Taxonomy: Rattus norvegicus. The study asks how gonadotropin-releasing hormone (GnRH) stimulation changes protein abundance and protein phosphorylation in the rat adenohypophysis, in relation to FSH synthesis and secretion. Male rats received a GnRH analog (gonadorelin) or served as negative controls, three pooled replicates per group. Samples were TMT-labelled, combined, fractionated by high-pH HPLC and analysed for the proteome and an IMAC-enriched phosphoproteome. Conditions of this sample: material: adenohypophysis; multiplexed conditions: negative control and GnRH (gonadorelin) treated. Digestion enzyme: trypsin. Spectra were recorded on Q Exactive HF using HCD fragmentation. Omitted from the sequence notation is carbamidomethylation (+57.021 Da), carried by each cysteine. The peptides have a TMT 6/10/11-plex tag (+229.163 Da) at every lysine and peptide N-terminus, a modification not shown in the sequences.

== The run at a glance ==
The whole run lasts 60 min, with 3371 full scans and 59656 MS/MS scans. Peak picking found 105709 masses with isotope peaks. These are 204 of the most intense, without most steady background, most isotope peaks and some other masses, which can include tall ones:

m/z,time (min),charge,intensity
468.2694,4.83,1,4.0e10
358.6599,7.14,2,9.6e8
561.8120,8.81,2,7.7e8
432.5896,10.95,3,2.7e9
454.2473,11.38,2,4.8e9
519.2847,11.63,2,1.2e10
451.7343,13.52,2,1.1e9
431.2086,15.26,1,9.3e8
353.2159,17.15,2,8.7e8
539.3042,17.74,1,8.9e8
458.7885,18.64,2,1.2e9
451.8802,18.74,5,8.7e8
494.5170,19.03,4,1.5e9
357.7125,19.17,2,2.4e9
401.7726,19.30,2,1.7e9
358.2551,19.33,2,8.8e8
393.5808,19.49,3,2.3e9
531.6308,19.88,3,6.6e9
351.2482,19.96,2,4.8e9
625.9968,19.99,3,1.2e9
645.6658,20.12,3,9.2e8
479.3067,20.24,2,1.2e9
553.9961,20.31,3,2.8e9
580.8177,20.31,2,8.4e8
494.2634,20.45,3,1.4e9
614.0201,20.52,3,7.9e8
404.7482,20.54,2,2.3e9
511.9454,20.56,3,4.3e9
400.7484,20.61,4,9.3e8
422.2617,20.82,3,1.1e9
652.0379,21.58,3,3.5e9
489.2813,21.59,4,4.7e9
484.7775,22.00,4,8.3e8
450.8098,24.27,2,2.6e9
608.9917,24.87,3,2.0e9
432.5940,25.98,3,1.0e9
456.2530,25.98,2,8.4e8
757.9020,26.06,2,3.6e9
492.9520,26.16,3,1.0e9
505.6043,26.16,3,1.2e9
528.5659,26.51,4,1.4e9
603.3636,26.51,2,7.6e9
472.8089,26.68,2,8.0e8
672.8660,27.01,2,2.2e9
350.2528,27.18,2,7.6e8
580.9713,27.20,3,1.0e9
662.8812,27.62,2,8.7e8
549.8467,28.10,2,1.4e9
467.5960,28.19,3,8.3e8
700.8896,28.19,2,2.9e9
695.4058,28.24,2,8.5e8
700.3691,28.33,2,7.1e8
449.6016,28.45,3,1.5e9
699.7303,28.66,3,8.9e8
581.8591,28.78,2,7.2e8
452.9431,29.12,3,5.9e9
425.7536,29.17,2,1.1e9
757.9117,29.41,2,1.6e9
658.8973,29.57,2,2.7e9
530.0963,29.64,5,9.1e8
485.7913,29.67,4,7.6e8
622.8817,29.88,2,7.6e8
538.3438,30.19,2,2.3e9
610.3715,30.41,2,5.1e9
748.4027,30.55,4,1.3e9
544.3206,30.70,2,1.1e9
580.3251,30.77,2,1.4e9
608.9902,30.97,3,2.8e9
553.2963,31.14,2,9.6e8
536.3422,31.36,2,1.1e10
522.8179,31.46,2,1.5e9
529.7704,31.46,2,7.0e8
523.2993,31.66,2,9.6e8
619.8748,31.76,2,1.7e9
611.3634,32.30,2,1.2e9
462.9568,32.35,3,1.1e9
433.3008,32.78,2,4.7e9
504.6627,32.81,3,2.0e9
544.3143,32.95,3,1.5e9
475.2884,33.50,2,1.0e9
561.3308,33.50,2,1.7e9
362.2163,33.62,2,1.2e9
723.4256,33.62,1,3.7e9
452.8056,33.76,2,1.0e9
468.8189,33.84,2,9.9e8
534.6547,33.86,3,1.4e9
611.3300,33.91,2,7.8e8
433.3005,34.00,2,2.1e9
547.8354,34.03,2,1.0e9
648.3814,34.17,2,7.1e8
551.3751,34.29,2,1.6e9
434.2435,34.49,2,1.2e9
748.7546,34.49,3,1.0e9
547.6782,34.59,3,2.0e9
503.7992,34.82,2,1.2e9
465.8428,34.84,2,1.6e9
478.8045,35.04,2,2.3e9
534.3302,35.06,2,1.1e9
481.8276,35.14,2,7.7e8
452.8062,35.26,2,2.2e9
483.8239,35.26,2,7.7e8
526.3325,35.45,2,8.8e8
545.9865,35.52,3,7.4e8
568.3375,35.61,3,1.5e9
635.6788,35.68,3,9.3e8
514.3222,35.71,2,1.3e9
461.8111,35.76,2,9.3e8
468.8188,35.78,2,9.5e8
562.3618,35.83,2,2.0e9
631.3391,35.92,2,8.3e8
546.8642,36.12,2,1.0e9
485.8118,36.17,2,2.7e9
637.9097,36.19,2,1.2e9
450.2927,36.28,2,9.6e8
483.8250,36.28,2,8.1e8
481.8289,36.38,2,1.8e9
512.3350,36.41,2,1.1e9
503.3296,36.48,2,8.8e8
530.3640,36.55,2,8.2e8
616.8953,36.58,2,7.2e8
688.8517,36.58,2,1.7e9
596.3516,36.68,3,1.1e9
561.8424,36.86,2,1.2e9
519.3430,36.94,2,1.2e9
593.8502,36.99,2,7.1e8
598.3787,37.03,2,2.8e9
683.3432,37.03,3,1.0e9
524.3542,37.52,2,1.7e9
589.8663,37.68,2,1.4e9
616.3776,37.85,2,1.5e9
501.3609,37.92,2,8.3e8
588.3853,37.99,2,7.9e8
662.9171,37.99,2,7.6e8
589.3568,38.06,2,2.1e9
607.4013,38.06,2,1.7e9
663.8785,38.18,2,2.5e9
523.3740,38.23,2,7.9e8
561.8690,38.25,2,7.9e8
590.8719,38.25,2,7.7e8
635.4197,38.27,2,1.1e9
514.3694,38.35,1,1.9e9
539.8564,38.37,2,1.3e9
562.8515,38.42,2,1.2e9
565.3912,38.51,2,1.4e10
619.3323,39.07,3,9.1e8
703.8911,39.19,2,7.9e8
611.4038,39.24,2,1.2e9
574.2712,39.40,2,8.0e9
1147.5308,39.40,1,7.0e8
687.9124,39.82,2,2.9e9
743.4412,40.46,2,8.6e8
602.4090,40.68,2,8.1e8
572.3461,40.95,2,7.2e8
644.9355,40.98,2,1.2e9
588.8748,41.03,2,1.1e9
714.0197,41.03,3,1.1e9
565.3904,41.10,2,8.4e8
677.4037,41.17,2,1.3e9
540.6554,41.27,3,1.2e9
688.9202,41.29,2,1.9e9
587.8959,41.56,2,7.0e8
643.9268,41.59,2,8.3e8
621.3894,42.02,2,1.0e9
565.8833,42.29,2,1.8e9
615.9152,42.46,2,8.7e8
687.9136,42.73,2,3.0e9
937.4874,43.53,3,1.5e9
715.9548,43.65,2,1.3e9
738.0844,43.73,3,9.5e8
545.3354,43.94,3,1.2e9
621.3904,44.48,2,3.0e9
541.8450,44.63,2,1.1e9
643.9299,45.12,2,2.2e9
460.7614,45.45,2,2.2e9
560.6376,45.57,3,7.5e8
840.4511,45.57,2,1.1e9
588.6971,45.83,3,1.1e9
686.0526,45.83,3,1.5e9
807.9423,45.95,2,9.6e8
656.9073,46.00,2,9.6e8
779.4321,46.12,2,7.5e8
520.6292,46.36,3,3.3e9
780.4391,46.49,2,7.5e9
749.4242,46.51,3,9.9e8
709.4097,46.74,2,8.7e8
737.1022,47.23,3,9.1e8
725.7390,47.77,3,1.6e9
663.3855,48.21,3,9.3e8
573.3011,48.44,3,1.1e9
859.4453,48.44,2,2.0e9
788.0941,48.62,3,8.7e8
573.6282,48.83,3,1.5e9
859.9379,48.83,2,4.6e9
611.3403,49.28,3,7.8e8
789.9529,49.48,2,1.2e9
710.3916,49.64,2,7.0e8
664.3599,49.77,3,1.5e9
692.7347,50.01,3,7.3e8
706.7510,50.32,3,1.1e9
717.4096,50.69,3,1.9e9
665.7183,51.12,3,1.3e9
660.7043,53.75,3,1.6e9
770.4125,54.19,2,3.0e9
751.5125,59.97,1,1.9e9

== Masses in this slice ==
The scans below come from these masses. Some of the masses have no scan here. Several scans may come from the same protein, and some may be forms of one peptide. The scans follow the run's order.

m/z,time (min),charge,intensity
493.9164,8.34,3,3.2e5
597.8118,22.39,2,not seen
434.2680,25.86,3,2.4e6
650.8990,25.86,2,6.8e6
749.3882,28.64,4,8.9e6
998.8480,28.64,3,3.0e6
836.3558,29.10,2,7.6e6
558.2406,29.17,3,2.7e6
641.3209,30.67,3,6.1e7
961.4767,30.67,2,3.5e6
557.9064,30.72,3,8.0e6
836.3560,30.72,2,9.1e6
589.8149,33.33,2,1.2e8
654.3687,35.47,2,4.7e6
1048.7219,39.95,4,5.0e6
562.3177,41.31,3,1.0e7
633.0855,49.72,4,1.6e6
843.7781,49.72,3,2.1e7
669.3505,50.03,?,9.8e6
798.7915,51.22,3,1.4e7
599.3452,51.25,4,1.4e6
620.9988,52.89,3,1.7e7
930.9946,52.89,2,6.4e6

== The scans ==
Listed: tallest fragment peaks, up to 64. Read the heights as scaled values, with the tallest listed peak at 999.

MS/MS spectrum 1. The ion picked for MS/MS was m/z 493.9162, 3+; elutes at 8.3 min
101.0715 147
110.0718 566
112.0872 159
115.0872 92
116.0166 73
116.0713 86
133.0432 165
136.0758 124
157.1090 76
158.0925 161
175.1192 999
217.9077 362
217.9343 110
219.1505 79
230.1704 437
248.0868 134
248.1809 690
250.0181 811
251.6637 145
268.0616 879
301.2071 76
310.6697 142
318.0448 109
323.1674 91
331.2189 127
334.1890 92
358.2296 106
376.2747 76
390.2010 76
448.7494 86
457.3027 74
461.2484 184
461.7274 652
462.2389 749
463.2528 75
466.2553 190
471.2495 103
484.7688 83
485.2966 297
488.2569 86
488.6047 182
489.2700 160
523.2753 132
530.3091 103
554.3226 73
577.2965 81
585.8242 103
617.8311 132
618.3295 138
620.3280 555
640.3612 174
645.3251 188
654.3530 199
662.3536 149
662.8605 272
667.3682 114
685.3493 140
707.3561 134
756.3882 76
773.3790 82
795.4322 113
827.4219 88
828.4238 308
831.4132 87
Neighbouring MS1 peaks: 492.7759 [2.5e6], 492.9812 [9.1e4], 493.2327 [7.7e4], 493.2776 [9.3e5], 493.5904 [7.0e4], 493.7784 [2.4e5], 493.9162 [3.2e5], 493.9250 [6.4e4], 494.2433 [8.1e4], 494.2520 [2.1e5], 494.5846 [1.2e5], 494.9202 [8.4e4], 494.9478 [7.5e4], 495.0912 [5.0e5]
Candidate: TPGCQSPGPGHR - secure
Assigned peaks: imm. Q at 101.0715, imm. H at 110.0718, imm. R-NH3 at 112.0872, imm. C(cam) at 133.0432, y1-H2O+ at 157.1090, y1-NH3+ at 158.0925, y1+ at 175.1192, tag ion at 230.1704, y6++ at 310.6697, b1+ at 331.2189, a3+ at 457.3027, y4+ at 466.2553, b3+ at 485.2966, y5+ at 523.2753, y6+ at 620.3280, b4+ at 645.3251, y7+ at 707.3561, b5+ at 773.3790

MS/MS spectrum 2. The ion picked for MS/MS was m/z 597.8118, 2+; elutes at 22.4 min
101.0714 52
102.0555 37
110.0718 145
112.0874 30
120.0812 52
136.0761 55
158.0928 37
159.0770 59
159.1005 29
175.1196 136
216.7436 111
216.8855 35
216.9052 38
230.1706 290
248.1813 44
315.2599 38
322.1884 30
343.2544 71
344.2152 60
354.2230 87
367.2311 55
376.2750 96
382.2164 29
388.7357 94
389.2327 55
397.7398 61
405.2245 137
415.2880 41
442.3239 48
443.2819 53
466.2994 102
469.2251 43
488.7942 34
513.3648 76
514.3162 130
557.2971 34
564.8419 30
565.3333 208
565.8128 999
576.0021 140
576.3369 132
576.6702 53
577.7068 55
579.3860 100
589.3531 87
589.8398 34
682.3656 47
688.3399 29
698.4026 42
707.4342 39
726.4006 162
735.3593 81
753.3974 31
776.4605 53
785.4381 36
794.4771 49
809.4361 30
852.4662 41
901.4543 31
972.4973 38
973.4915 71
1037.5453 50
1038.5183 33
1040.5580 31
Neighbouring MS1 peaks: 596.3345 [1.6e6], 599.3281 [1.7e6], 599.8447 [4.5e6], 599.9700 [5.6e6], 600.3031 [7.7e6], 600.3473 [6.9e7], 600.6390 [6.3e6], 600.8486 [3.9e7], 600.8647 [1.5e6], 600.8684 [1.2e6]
Candidate: NVAPDM(ox)FR - probable
Assigned peaks: imm. R-NH3 at 112.0874, imm. F at 120.0812, y1-NH3+ at 158.0928, y1+ at 175.1196, tag ion at 230.1706, y2+ at 322.1884, b1+ at 344.2152, y3-CH4SO+ at 405.2245, a2+ at 415.2880, b2+ at 443.2819, y3+ at 469.2251, b3+ at 514.3162, precursor-CH4SO++ at 565.8128, y6-CH4SO+ at 688.3399, a5+ at 698.4026, b5+ at 726.4006, b6-CH4SO+ at 809.4361

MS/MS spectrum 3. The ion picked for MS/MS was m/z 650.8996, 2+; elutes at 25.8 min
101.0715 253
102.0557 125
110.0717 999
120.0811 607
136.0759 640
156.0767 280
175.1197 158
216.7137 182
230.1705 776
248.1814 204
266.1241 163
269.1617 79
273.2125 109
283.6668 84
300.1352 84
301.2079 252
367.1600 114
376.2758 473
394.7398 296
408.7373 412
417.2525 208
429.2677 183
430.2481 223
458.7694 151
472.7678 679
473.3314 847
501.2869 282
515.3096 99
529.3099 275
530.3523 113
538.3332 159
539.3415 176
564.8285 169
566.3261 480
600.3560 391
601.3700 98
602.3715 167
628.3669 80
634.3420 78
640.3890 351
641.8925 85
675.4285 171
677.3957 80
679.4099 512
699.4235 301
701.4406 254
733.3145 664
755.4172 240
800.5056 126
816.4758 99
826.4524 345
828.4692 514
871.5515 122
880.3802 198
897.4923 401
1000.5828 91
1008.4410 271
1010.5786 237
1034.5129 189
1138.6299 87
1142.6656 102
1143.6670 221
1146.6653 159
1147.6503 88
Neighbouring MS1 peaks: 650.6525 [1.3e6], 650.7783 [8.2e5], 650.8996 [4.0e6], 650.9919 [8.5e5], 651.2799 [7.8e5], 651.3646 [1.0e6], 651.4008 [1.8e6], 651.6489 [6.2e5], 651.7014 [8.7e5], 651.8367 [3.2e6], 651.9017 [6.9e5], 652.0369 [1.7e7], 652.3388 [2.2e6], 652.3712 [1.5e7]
Candidate: AEAVVEPK - secure
Assigned peaks: imm. E at 102.0557, tag ion at 230.1705, a1+ at 273.2125, b1+ at 301.2079, y1+ at 376.2758, b2+ at 430.2481, y2+ at 473.3314, b3+ at 501.2869, b4+ at 600.3560, y3+ at 602.3715, precursor-H2O++ at 641.8925, b5+ at 699.4235, y4+ at 701.4406, y5+ at 800.5056, b6+ at 828.4692, y6+ at 871.5515, y7+ at 1000.5828

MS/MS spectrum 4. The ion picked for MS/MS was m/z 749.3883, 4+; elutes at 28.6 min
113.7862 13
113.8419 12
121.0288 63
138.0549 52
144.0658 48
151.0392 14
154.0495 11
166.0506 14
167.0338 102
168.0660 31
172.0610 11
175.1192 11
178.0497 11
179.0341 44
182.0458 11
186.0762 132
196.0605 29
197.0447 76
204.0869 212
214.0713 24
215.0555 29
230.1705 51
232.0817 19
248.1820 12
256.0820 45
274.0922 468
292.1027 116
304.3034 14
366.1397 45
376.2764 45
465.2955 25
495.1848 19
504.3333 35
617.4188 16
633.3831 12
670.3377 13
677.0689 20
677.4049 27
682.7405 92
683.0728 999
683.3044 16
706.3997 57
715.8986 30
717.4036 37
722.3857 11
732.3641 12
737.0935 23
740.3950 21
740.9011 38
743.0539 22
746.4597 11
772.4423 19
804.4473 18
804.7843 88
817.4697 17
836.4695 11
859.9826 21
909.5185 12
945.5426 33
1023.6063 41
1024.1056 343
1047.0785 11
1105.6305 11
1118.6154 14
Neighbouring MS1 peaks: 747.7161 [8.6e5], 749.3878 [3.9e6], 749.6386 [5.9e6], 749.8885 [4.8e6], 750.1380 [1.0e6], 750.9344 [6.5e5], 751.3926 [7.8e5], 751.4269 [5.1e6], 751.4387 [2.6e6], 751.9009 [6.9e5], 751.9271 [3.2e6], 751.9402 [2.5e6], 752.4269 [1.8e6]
Candidate: VENKPTSSELQK with O-linked sugar of composition HexNAc1Hex1NeuAc2 (+947.323 Da) (unlocalised) - probable
Assigned peaks: HexNAc fragment oxonium at 138.0549, HexNAc fragment oxonium at 144.0658, HexNAc-2H2O oxonium at 168.0660, HexNAc-H2O oxonium at 186.0762, HexNAc oxonium at 204.0869, tag ion at 230.1705, NeuAc-H2O oxonium at 274.0922, NeuAc oxonium at 292.1027, HexHexNAc oxonium at 366.1397, y1+ at 376.2764, b4++ at 465.2955, y2+ at 504.3333, y3+ at 617.4188, Y0+++ at 683.0728, b9++ at 715.8986, y4+ at 746.4597, b10++ at 772.4423, b11++ at 836.4695, y11++ at 859.9826, Y0++ at 1024.1056, y8+ at 1118.6154

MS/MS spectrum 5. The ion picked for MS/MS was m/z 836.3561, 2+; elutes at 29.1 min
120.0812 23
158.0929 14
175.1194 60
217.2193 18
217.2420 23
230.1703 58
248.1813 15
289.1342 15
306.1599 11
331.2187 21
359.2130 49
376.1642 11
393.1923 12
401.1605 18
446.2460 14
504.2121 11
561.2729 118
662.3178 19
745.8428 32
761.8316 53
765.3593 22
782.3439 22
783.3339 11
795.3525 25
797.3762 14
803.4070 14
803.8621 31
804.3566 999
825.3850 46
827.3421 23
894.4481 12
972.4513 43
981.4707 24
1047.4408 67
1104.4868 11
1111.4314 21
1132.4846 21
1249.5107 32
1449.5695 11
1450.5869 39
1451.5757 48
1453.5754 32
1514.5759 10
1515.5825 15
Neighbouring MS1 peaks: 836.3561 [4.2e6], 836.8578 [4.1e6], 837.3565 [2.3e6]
Candidate: ESDTYFCM(ox)SMR - secure
Assigned peaks: imm. F at 120.0812, y1-NH3+ at 158.0929, y1+ at 175.1194, tag ion at 230.1703, y2-NH3+ at 289.1342, y2+ at 306.1599, a1+ at 331.2187, b1+ at 359.2130, y3-NH3+ at 376.1642, y3+ at 393.1923, b2+ at 446.2460, b3+ at 561.2729, b4+ at 662.3178, y6-CH4SO+ at 783.3339, precursor-CH4SO++ at 804.3566, b5+ at 825.3850, b6+ at 972.4513, y8-CH4SO+ at 1047.4408, a7+ at 1104.4868, y8+ at 1111.4314, b7+ at 1132.4846

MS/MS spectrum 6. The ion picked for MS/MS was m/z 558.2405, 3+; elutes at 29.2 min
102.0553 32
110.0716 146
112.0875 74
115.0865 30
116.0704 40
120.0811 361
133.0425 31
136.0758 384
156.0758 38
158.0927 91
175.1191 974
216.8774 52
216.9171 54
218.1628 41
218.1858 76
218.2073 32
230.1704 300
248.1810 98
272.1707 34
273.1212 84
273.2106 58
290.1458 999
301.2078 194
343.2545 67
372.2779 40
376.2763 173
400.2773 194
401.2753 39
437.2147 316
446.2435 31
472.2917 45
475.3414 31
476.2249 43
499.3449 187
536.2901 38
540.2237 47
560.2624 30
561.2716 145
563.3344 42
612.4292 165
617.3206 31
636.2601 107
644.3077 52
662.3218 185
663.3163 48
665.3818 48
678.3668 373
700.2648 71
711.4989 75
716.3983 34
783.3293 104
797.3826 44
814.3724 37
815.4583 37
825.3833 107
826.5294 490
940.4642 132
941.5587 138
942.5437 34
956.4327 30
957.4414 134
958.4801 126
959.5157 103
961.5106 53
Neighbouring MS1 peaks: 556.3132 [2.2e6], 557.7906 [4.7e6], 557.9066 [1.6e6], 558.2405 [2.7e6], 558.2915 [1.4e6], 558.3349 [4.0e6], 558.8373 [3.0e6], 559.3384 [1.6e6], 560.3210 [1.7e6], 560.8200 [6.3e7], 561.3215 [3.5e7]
Candidate: ESDTYFCM(ox)SMR with an M+1 precursor - favoured; else ESDTYFCMSM(ox)R with an M+1 precursor - outside chance
Assigned peaks, assuming the first: imm. E at 102.0553, imm. R-NH3 at 112.0875, imm. F at 120.0811, imm. C(cam) at 133.0425, imm. Y at 136.0758, y1-NH3+ at 158.0927, y1+ at 175.1191, tag ion at 230.1704, b2+ at 446.2435, y4+ at 540.2237, b3+ at 561.2716, y5-CH4SO+ at 636.2601, b4-H2O+ at 644.3077, b4+ at 662.3218, y5+ at 700.2648, y6-CH4SO+ at 783.3293, b5+ at 825.3833

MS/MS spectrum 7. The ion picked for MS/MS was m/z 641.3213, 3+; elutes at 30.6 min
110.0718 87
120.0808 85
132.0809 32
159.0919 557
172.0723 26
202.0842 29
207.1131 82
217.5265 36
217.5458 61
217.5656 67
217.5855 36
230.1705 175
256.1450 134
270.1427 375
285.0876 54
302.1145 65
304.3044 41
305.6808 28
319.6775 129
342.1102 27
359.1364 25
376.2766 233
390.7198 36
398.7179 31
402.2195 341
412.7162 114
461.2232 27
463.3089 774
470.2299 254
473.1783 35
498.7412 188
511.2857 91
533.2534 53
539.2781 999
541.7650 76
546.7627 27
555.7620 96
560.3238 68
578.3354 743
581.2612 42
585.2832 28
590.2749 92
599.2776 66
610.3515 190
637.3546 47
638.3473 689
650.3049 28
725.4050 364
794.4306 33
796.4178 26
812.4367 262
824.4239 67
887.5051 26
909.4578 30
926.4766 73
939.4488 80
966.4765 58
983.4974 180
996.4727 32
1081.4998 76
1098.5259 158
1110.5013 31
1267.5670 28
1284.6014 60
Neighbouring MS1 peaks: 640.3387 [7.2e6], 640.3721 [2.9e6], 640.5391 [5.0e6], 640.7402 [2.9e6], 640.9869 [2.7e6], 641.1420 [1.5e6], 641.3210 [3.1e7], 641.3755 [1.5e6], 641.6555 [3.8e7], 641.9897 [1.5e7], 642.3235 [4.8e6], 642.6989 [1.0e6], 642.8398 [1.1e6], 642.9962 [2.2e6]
Candidate: GDHVWDGNSFDSK - secure
Assigned peaks: imm. H at 110.0718, imm. F at 120.0808, imm. W at 159.0919, int GN at 172.0723, int NS at 202.0842, tag ion at 230.1705, b3++ at 270.1427, int WD at 302.1145, b4++ at 319.6775, int WDG at 359.1364, y1+ at 376.2766, b2+ at 402.2195, b5++ at 412.7162, b6-H2O++ at 461.2232, y2+ at 463.3089, b6++ at 470.2299, int WDGN at 473.1783, b7++ at 498.7412, a3+ at 511.2857, b3+ at 539.2781, b8-H2O++ at 546.7627, b8++ at 555.7620, y3-H2O+ at 560.3238, y3+ at 578.3354, b9-H2O++ at 590.2749, b9++ at 599.2776, a4+ at 610.3515, b4+ at 638.3473, y4+ at 725.4050, y5-H2O+ at 794.4306, y5+ at 812.4367, b5+ at 824.4239, y6-NH3+ at 909.4578, y6+ at 926.4766, b6+ at 939.4488, y7-NH3+ at 966.4765, y7+ at 983.4974, b7+ at 996.4727, y8-NH3+ at 1081.4998, y8+ at 1098.5259, y9-NH3+ at 1267.5670, y9+ at 1284.6014

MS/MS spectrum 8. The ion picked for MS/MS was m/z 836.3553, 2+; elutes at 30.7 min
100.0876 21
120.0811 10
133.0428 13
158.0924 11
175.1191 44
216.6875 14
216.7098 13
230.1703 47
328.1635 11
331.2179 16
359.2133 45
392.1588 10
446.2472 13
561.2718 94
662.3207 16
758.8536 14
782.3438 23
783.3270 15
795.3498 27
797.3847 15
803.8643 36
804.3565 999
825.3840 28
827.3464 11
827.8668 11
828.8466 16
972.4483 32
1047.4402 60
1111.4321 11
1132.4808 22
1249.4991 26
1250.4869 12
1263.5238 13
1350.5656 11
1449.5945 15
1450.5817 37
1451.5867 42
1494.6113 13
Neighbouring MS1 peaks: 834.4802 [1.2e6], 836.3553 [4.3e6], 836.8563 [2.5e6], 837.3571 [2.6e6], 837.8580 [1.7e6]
The same precursor as scan 5, but 2 min later. A modification may sit on another residue here, which would move the fragments between the two sites. The peaks in common include scan 5's b2+, b3+, b4+, b5+, b6+, b7+, y1+ and y8+.
Candidate: ESDTYFCMSM(ox)R - secure
Assigned peaks: imm. F at 120.0811, imm. C(cam) at 133.0428, y1-NH3+ at 158.0924, y1+ at 175.1191, tag ion at 230.1703, a1+ at 331.2179, b1+ at 359.2133, y3-NH3+ at 392.1588, b2+ at 446.2472, b3+ at 561.2718, b4+ at 662.3207, y6-CH4SO+ at 783.3270, a5+ at 797.3847, precursor-CH4SO++ at 804.3565, b5+ at 825.3840, precursor-H2O++ at 827.3464, b6+ at 972.4483, y8-CH4SO+ at 1047.4402, y8+ at 1111.4321, b7+ at 1132.4808, y10-CH4SO+ at 1249.4991, b8+ at 1263.5238, b9+ at 1350.5656

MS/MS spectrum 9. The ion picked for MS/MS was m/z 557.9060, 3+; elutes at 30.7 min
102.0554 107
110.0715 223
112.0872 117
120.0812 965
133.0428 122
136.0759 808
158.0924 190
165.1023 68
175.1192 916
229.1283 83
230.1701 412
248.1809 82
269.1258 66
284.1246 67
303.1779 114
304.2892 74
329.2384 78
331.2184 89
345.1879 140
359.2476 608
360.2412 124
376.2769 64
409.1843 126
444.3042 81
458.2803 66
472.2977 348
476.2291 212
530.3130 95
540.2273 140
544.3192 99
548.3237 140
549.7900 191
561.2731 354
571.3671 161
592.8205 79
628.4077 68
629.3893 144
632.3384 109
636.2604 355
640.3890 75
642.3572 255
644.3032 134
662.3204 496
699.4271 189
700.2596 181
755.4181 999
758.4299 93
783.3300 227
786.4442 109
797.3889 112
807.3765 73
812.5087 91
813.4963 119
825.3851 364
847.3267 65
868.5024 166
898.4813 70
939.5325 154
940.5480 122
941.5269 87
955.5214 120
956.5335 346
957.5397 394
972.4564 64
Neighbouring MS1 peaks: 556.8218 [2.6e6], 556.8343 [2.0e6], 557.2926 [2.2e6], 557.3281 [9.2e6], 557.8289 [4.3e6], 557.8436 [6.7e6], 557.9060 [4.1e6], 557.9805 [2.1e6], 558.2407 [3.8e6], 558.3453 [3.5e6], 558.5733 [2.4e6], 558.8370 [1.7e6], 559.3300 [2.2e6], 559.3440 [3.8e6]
The same neutral mass as scan 8, in a different charge state and at about the same time. The peaks in common include that scan's b3+, b4+, b5+, b6+ and y1+.
Candidate: ESDTYFCMSM(ox)R - probable; else ESDTYFCM(ox)SMR - outside chance
Assigned peaks, assuming the first: imm. E at 102.0554, imm. R-NH3 at 112.0872, imm. F at 120.0812, imm. C(cam) at 133.0428, imm. Y at 136.0759, y1-NH3+ at 158.0924, y1+ at 175.1192, tag ion at 230.1701, a1+ at 331.2184, y3-CH4SO+ at 345.1879, y3+ at 409.1843, y4-CH4SO+ at 476.2291, y4+ at 540.2273, b3+ at 561.2731, y5-CH4SO+ at 636.2604, b4-H2O+ at 644.3032, b4+ at 662.3204, y5+ at 700.2596, y6-CH4SO+ at 783.3300, a5+ at 797.3889, b5-H2O+ at 807.3765, b5+ at 825.3851, y6+ at 847.3267, b6+ at 972.4564

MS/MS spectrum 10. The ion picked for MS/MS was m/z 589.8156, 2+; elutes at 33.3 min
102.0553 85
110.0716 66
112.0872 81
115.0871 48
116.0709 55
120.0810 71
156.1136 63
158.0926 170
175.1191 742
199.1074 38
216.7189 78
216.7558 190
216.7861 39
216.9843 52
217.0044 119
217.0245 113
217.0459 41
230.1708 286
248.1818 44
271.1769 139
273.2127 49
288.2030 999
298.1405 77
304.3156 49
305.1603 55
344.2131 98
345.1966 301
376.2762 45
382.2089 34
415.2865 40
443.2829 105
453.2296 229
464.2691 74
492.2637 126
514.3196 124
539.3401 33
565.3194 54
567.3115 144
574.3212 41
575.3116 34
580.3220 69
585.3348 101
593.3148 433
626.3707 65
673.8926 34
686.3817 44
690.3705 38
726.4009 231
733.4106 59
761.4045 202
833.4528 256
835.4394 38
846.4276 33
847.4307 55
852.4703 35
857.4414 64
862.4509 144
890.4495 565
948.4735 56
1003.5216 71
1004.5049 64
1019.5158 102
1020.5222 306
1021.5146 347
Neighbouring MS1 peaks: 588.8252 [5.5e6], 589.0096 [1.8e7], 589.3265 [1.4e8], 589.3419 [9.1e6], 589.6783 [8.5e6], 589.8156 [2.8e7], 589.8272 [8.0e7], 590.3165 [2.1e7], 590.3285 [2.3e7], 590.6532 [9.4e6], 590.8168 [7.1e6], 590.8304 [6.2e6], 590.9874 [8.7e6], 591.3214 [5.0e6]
Relative to scan 2, the neutral mass is about 15.99 Da lighter. Shared peaks include scan 2's b1+, b2+, b3+, b5+ and y1+. Shifted by that mass: scan 2's y3+ to 453.2296.
Candidate: NVAPDMFR - secure
Assigned peaks: imm. R-NH3 at 112.0872, imm. F at 120.0810, y1-NH3+ at 158.0926, y1+ at 175.1191, tag ion at 230.1708, y2-NH3+ at 305.1603, b1+ at 344.2131, a2+ at 415.2865, b2+ at 443.2829, y3+ at 453.2296, b3+ at 514.3196, b5+ at 726.4009, b6+ at 857.4414, b7+ at 1004.5049
Apparently also in the isolation window: DFTPAELR (2+, m/z 589.33): y2+ at 288.2030, b2+ at 492.2637, y5+ at 585.3348, b3+ at 593.3148, y6+ at 686.3817, b4+ at 690.3705, b5+ at 761.4045, y7+ at 833.4528, b6+ at 890.4495

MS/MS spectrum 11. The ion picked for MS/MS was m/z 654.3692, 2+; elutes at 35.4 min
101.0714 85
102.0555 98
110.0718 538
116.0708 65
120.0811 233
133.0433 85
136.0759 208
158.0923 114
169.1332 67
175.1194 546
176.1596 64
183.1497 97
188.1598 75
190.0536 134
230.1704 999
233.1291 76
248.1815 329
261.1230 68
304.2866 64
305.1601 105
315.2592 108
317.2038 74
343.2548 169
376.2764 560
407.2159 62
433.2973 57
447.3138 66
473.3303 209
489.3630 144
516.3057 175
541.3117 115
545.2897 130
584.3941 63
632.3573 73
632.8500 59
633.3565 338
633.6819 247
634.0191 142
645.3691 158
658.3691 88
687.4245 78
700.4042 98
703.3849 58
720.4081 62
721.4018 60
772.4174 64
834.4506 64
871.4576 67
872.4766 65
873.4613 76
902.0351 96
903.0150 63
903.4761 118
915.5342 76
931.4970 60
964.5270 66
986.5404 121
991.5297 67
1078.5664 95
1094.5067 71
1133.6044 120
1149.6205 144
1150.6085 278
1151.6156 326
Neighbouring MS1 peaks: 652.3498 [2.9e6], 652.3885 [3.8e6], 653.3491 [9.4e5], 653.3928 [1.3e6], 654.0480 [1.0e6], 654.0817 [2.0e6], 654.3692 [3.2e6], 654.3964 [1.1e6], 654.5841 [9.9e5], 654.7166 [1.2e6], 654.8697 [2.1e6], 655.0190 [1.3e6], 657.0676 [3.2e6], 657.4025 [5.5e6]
Candidate: SNNINTLFR - secure
Assigned peaks: imm. F at 120.0811, y1-NH3+ at 158.0923, y1+ at 175.1194, tag ion at 230.1704, y2-NH3+ at 305.1601, b1+ at 317.2038, b3+ at 545.2897, y5-H2O+ at 632.3573, precursor-H2O++ at 645.3691, b4+ at 658.3691, b5+ at 772.4174, b6+ at 873.4613, b7+ at 986.5404, y8+ at 991.5297, b8+ at 1133.6044

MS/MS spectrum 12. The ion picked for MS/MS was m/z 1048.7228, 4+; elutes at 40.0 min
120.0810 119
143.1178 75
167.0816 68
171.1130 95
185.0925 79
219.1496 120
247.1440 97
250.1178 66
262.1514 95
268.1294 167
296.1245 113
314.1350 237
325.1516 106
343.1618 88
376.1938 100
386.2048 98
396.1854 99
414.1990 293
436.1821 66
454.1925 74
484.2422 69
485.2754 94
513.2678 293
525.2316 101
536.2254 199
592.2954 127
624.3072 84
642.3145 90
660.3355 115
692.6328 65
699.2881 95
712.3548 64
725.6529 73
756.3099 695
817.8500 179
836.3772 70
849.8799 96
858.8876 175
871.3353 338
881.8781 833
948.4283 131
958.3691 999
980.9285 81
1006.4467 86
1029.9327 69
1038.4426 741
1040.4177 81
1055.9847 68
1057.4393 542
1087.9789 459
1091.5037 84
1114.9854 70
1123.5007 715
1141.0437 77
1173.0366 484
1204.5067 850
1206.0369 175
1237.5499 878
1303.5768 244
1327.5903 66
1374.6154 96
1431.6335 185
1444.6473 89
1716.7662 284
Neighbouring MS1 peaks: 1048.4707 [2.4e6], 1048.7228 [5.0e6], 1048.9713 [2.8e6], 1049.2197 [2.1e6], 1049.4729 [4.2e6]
Candidate: SM(ox)QPGSDQNHFCQPTDVAVEPSTGAVFVSDGYCNSR with an M+2 precursor - secure
Assigned peaks: imm. F at 120.0810, int VA-CO at 143.1178, int PS-H2O at 167.0816, int VA at 171.1130, int PS at 185.0925, int VF-CO at 219.1496, int VF at 247.1440, y2+ at 262.1514, int PTD-H2O at 296.1245, int PTD at 314.1350, int PSTG at 343.1618, y3+ at 376.1938, int PSTGA at 414.1990, int PTDVA at 484.2422, int PSTGAV at 513.2678, y4+ at 536.2254, b3+ at 592.2954, y5+ at 699.2881, y6+ at 756.3099, b12++ at 817.8500, y16-H2O++ at 849.8799, y16++ at 858.8876, y7+ at 871.3353, b13++ at 881.8781, b7+ at 948.4283, y8+ at 958.3691, b15++ at 980.9285, b16-NH3++ at 1029.9327, b16++ at 1038.4426, y9-NH3+ at 1040.4177, y9+ at 1057.4393, b17++ at 1087.9789, b18-NH3++ at 1114.9854, b18++ at 1123.5007, b19++ at 1173.0366, y10+ at 1204.5067, y23-NH3++ at 1206.0369, b20++ at 1237.5499, y11+ at 1303.5768, b10+ at 1327.5903, y12+ at 1374.6154, y13+ at 1431.6335, y16+ at 1716.7662

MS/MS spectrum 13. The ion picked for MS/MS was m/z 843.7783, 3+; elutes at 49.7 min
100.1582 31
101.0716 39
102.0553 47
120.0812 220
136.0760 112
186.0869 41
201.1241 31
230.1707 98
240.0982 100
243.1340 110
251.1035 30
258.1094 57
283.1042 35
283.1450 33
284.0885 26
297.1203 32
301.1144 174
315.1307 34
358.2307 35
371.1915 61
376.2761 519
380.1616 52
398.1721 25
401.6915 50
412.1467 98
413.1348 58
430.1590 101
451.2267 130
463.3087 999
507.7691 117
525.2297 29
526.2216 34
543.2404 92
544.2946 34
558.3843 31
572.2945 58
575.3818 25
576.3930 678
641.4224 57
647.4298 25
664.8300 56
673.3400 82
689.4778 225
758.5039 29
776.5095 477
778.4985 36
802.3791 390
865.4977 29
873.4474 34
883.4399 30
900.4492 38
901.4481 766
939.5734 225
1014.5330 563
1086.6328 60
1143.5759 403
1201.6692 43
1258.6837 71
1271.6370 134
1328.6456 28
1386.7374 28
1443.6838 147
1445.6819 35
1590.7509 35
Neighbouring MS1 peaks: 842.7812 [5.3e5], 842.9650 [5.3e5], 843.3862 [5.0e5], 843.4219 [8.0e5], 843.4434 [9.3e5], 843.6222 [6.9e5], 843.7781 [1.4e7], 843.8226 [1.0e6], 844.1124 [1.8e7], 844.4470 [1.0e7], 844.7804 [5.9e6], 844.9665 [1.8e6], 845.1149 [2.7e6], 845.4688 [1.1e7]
Candidate: QGEEEVLEQGDFYSLLSK - secure
Assigned peaks: imm. Q at 101.0716, imm. E at 102.0553, imm. F at 120.0812, imm. Y at 136.0760, int QG at 186.0869, int SL at 201.1241, tag ion at 230.1707, int EQ-H2O at 240.0982, int LE at 243.1340, int YS at 251.1035, int EQ at 258.1094, int EQG-H2O at 297.1203, int QGD at 301.1144, int EQG at 315.1307, b1+ at 358.2307, int LEQ at 371.1915, y1+ at 376.2761, int FYS-H2O at 380.1616, int FYS at 398.1721, int EQGD at 430.1590, y2+ at 463.3087, b3+ at 544.2946, y3-H2O+ at 558.3843, y3+ at 576.3930, b4+ at 673.3400, y4+ at 689.4778, y5-H2O+ at 758.5039, y5+ at 776.5095, b5+ at 802.3791, a6+ at 873.4474, b6-H2O+ at 883.4399, b6+ at 901.4481, y6+ at 939.5734, b7+ at 1014.5330, y7+ at 1086.6328, b8+ at 1143.5759, y8+ at 1201.6692, y9+ at 1258.6837, b9+ at 1271.6370, b10+ at 1328.6456, y10+ at 1386.7374, b11+ at 1443.6838, b12+ at 1590.7509

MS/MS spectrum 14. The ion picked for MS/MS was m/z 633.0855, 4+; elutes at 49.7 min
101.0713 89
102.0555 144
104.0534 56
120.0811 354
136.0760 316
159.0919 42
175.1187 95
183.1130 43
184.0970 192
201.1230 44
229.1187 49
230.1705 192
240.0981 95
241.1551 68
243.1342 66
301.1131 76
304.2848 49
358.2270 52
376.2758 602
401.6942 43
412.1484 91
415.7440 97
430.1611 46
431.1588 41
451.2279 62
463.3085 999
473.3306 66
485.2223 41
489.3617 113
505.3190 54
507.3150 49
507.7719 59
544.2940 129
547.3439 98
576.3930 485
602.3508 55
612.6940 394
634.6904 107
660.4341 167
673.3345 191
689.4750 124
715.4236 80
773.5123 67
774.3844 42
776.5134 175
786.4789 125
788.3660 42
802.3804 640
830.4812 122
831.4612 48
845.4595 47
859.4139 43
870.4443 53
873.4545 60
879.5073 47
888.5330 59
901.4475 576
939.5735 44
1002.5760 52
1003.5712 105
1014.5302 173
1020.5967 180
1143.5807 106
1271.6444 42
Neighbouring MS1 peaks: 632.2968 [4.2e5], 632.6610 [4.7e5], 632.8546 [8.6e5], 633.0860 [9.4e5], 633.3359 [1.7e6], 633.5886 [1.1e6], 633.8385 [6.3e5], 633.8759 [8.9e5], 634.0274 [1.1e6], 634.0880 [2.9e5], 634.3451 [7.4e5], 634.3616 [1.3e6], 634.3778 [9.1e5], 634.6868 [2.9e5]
Same neutral mass as scan 13, at another charge and at about the same time. Shared peaks include scan 13's b8+, b9+, y1+, y2+, y3+, y4+, y5+ and y6+.
Candidate: QGEEEVLEQGDFYSLLSK - secure
Assigned peaks: imm. Q at 101.0713, imm. E at 102.0555, imm. F at 120.0811, imm. Y at 136.0760, int SL-H2O at 183.1130, int SL at 201.1230, int EV at 229.1187, tag ion at 230.1705, int LE at 243.1342, int QGD at 301.1131, b1+ at 358.2270, y1+ at 376.2758, int EQGD at 430.1611, y2+ at 463.3085, b3+ at 544.2940, y3+ at 576.3930, b4+ at 673.3345, y4+ at 689.4750, a5+ at 774.3844, y5+ at 776.5134, b5+ at 802.3804, a6+ at 873.4545, b6+ at 901.4475, y6+ at 939.5735, b7+ at 1014.5302, b8+ at 1143.5807, b9+ at 1271.6444

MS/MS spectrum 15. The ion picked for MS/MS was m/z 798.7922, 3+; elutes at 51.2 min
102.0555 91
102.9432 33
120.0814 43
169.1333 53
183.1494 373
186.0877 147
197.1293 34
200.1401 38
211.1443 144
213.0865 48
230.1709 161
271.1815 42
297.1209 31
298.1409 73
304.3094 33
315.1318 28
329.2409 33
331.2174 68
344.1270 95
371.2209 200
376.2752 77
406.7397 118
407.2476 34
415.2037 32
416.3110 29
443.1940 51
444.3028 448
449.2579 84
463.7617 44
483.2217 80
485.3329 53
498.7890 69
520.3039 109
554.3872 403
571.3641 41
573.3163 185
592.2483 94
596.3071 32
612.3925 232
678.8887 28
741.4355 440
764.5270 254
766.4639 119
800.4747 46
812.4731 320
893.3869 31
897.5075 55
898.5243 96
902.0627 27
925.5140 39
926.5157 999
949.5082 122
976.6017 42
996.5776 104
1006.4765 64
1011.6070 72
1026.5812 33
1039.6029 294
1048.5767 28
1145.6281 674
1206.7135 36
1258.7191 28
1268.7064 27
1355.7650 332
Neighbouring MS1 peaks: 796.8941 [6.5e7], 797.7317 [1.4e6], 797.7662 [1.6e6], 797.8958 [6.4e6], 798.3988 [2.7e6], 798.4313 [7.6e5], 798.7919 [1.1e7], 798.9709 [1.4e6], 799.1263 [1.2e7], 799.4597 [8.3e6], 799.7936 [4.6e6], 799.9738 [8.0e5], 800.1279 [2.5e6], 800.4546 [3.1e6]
Candidate: TIPAEANIPIPVKPDMVM - secure
Assigned peaks: imm. E at 102.0555, int PV-CO at 169.1333, int IP-CO at 183.1494, int AN at 186.0877, int PV at 197.1293, int IP at 211.1443, int PD at 213.0865, tag ion at 230.1709, int EAN-H2O at 297.1209, int PAE at 298.1409, int EAN at 315.1318, b1+ at 331.2174, int PDM at 344.1270, a2+ at 416.3110, int PDMV at 443.1940, b2+ at 444.3028, int PAEAN at 483.2217, int PVK at 554.3872, y8++ at 573.3163, y5+ at 592.2483, int PAEANI at 596.3071, b4+ at 612.3925, b5+ at 741.4355, int PIPVK at 764.5270, int PVKPD at 766.4639, b6+ at 812.4731, int PVKPDM at 897.5075, a7+ at 898.5243, b13++ at 902.0627, b7+ at 926.5157, y6+ at 949.5082, a8+ at 1011.6070, b8+ at 1039.6029, y7+ at 1048.5767, y8+ at 1145.6281, y9+ at 1258.7191, y10+ at 1355.7650

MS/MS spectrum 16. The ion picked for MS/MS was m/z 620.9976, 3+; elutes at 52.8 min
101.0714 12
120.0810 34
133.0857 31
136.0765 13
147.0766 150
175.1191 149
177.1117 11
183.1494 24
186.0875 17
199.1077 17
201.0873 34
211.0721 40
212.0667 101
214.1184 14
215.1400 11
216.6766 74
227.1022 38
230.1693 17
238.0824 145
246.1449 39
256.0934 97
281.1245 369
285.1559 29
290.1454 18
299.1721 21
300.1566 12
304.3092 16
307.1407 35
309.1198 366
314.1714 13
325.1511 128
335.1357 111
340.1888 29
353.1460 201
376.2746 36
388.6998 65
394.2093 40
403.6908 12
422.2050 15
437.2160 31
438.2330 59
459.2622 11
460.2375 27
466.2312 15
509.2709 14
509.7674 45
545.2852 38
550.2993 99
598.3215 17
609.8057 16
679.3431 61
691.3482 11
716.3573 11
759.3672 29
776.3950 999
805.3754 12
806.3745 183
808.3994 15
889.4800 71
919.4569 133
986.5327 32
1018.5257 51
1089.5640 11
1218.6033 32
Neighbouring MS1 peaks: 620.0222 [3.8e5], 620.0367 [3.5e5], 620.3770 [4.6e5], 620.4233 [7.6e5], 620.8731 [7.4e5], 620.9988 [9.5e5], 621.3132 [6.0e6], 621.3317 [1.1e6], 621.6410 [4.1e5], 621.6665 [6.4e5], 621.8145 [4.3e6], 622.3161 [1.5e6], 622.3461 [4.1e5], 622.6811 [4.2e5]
Candidate: TESGSDLVAEIANVVQ - probable
Assigned peaks: imm. Q at 101.0714, y1+ at 147.0766, tag ion at 230.1693, y2+ at 246.1449, b5+ at 691.3482, b6+ at 806.3745, b7+ at 919.4569, b8+ at 1018.5257, b9+ at 1089.5640, b10+ at 1218.6033

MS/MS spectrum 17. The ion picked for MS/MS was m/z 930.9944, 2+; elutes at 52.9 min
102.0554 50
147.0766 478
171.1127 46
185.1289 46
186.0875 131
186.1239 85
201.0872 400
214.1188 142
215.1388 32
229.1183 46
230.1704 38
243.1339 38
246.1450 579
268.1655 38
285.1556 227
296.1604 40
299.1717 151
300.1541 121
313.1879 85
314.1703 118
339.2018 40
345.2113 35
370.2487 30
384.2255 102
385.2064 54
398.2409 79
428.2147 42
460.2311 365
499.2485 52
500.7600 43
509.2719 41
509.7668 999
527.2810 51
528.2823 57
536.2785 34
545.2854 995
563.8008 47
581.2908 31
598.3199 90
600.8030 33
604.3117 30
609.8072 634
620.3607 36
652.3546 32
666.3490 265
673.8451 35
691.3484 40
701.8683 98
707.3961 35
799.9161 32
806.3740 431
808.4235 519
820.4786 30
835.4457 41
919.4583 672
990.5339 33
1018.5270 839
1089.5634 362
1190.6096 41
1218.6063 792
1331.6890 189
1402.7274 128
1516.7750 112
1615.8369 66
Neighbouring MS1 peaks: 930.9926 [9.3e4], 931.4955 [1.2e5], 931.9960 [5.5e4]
Same neutral mass as scan 16, in a different charge state and at about the same time. The peaks in common include scan 16's b5+, b6+, b7+, b8+, b9+, b10+, y1+ and y2+.
Candidate: TESGSDLVAEIANVVQ - secure
Assigned peaks: imm. E at 102.0554, y1+ at 147.0766, int VA at 171.1127, int IA at 185.1289, int AN at 186.0875, int NV-CO at 186.1239, int AE at 201.0872, int NV at 214.1188, int EI-CO at 215.1388, y2-NH3+ at 229.1183, tag ion at 230.1704, int EI at 243.1339, y2+ at 246.1450, int ANV at 285.1556, int AEI-H2O at 296.1604, int IAN at 299.1717, int VAE at 300.1541, int NVV at 313.1879, int AEI at 314.1703, y3+ at 345.2113, int ANVV at 384.2255, int AEIA at 385.2064, int IANV at 398.2409, int EIAN at 428.2147, b4+ at 604.3117, b5+ at 691.3484, b6+ at 806.3740, b7+ at 919.4583, a8+ at 990.5339, b8+ at 1018.5270, b9+ at 1089.5634, a10+ at 1190.6096, b10+ at 1218.6063, b11+ at 1331.6890, b12+ at 1402.7274, b13+ at 1516.7750, b14+ at 1615.8369

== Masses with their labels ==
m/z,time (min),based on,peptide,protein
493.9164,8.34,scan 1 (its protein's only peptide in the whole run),TPGCQSPGPGHR,Axin1 (rests on one peptide)
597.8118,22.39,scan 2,NVAPDM(ox)FR,Pam
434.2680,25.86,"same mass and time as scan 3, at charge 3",AEAVVEPK,Pam
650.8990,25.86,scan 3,AEAVVEPK,Pam
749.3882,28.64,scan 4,VENKPTSSELQK + O-linked sugar of composition HexNAc1Hex1NeuAc2 (+947.323 Da) (site open),Pam
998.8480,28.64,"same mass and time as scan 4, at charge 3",VENKPTSSELQK + O-linked sugar of composition HexNAc1Hex1NeuAc2 (+947.323 Da) (site open),Pam
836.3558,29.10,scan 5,ESDTYFCM(ox)SMR,Pam
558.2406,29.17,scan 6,ESDTYFCM(ox)SMR with an M+1 precursor (site uncertain),Pam
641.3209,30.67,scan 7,GDHVWDGNSFDSK,Pam
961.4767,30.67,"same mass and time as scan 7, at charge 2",GDHVWDGNSFDSK,Pam
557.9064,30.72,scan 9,ESDTYFCMSM(ox)R (site uncertain),Pam
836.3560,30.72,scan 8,ESDTYFCMSM(ox)R,Pam
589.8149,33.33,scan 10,NVAPDMFR,Pam
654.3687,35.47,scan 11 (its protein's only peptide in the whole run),SNNINTLFR,Bbs2 (rests on one peptide)
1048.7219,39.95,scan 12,SM(ox)QPGSDQNHFCQPTDVAVEPSTGAVFVSDGYCNSR with an M+2 precursor,Pam
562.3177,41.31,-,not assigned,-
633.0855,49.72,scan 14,QGEEEVLEQGDFYSLLSK,Pam
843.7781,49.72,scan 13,QGEEEVLEQGDFYSLLSK,Pam
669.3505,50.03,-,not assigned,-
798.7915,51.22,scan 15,TIPAEANIPIPVKPDMVM,Pam
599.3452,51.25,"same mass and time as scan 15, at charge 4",TIPAEANIPIPVKPDMVM,Pam
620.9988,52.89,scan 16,TESGSDLVAEIANVVQ,Pam
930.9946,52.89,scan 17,TESGSDLVAEIANVVQ,Pam

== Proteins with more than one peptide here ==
- Scans 2, 3, 4, 5, 6, 7, 8, 9, 10, 12, 13, 14, 15, 16 and 17: 9 peptides of Peptidylglycine alpha-amidating monooxygenase (Pam, P14925). These scans cover residues 75-85, 337-362, 384-401, 420-435, 534-546, 623-658 and 833-852 of its 976 residues.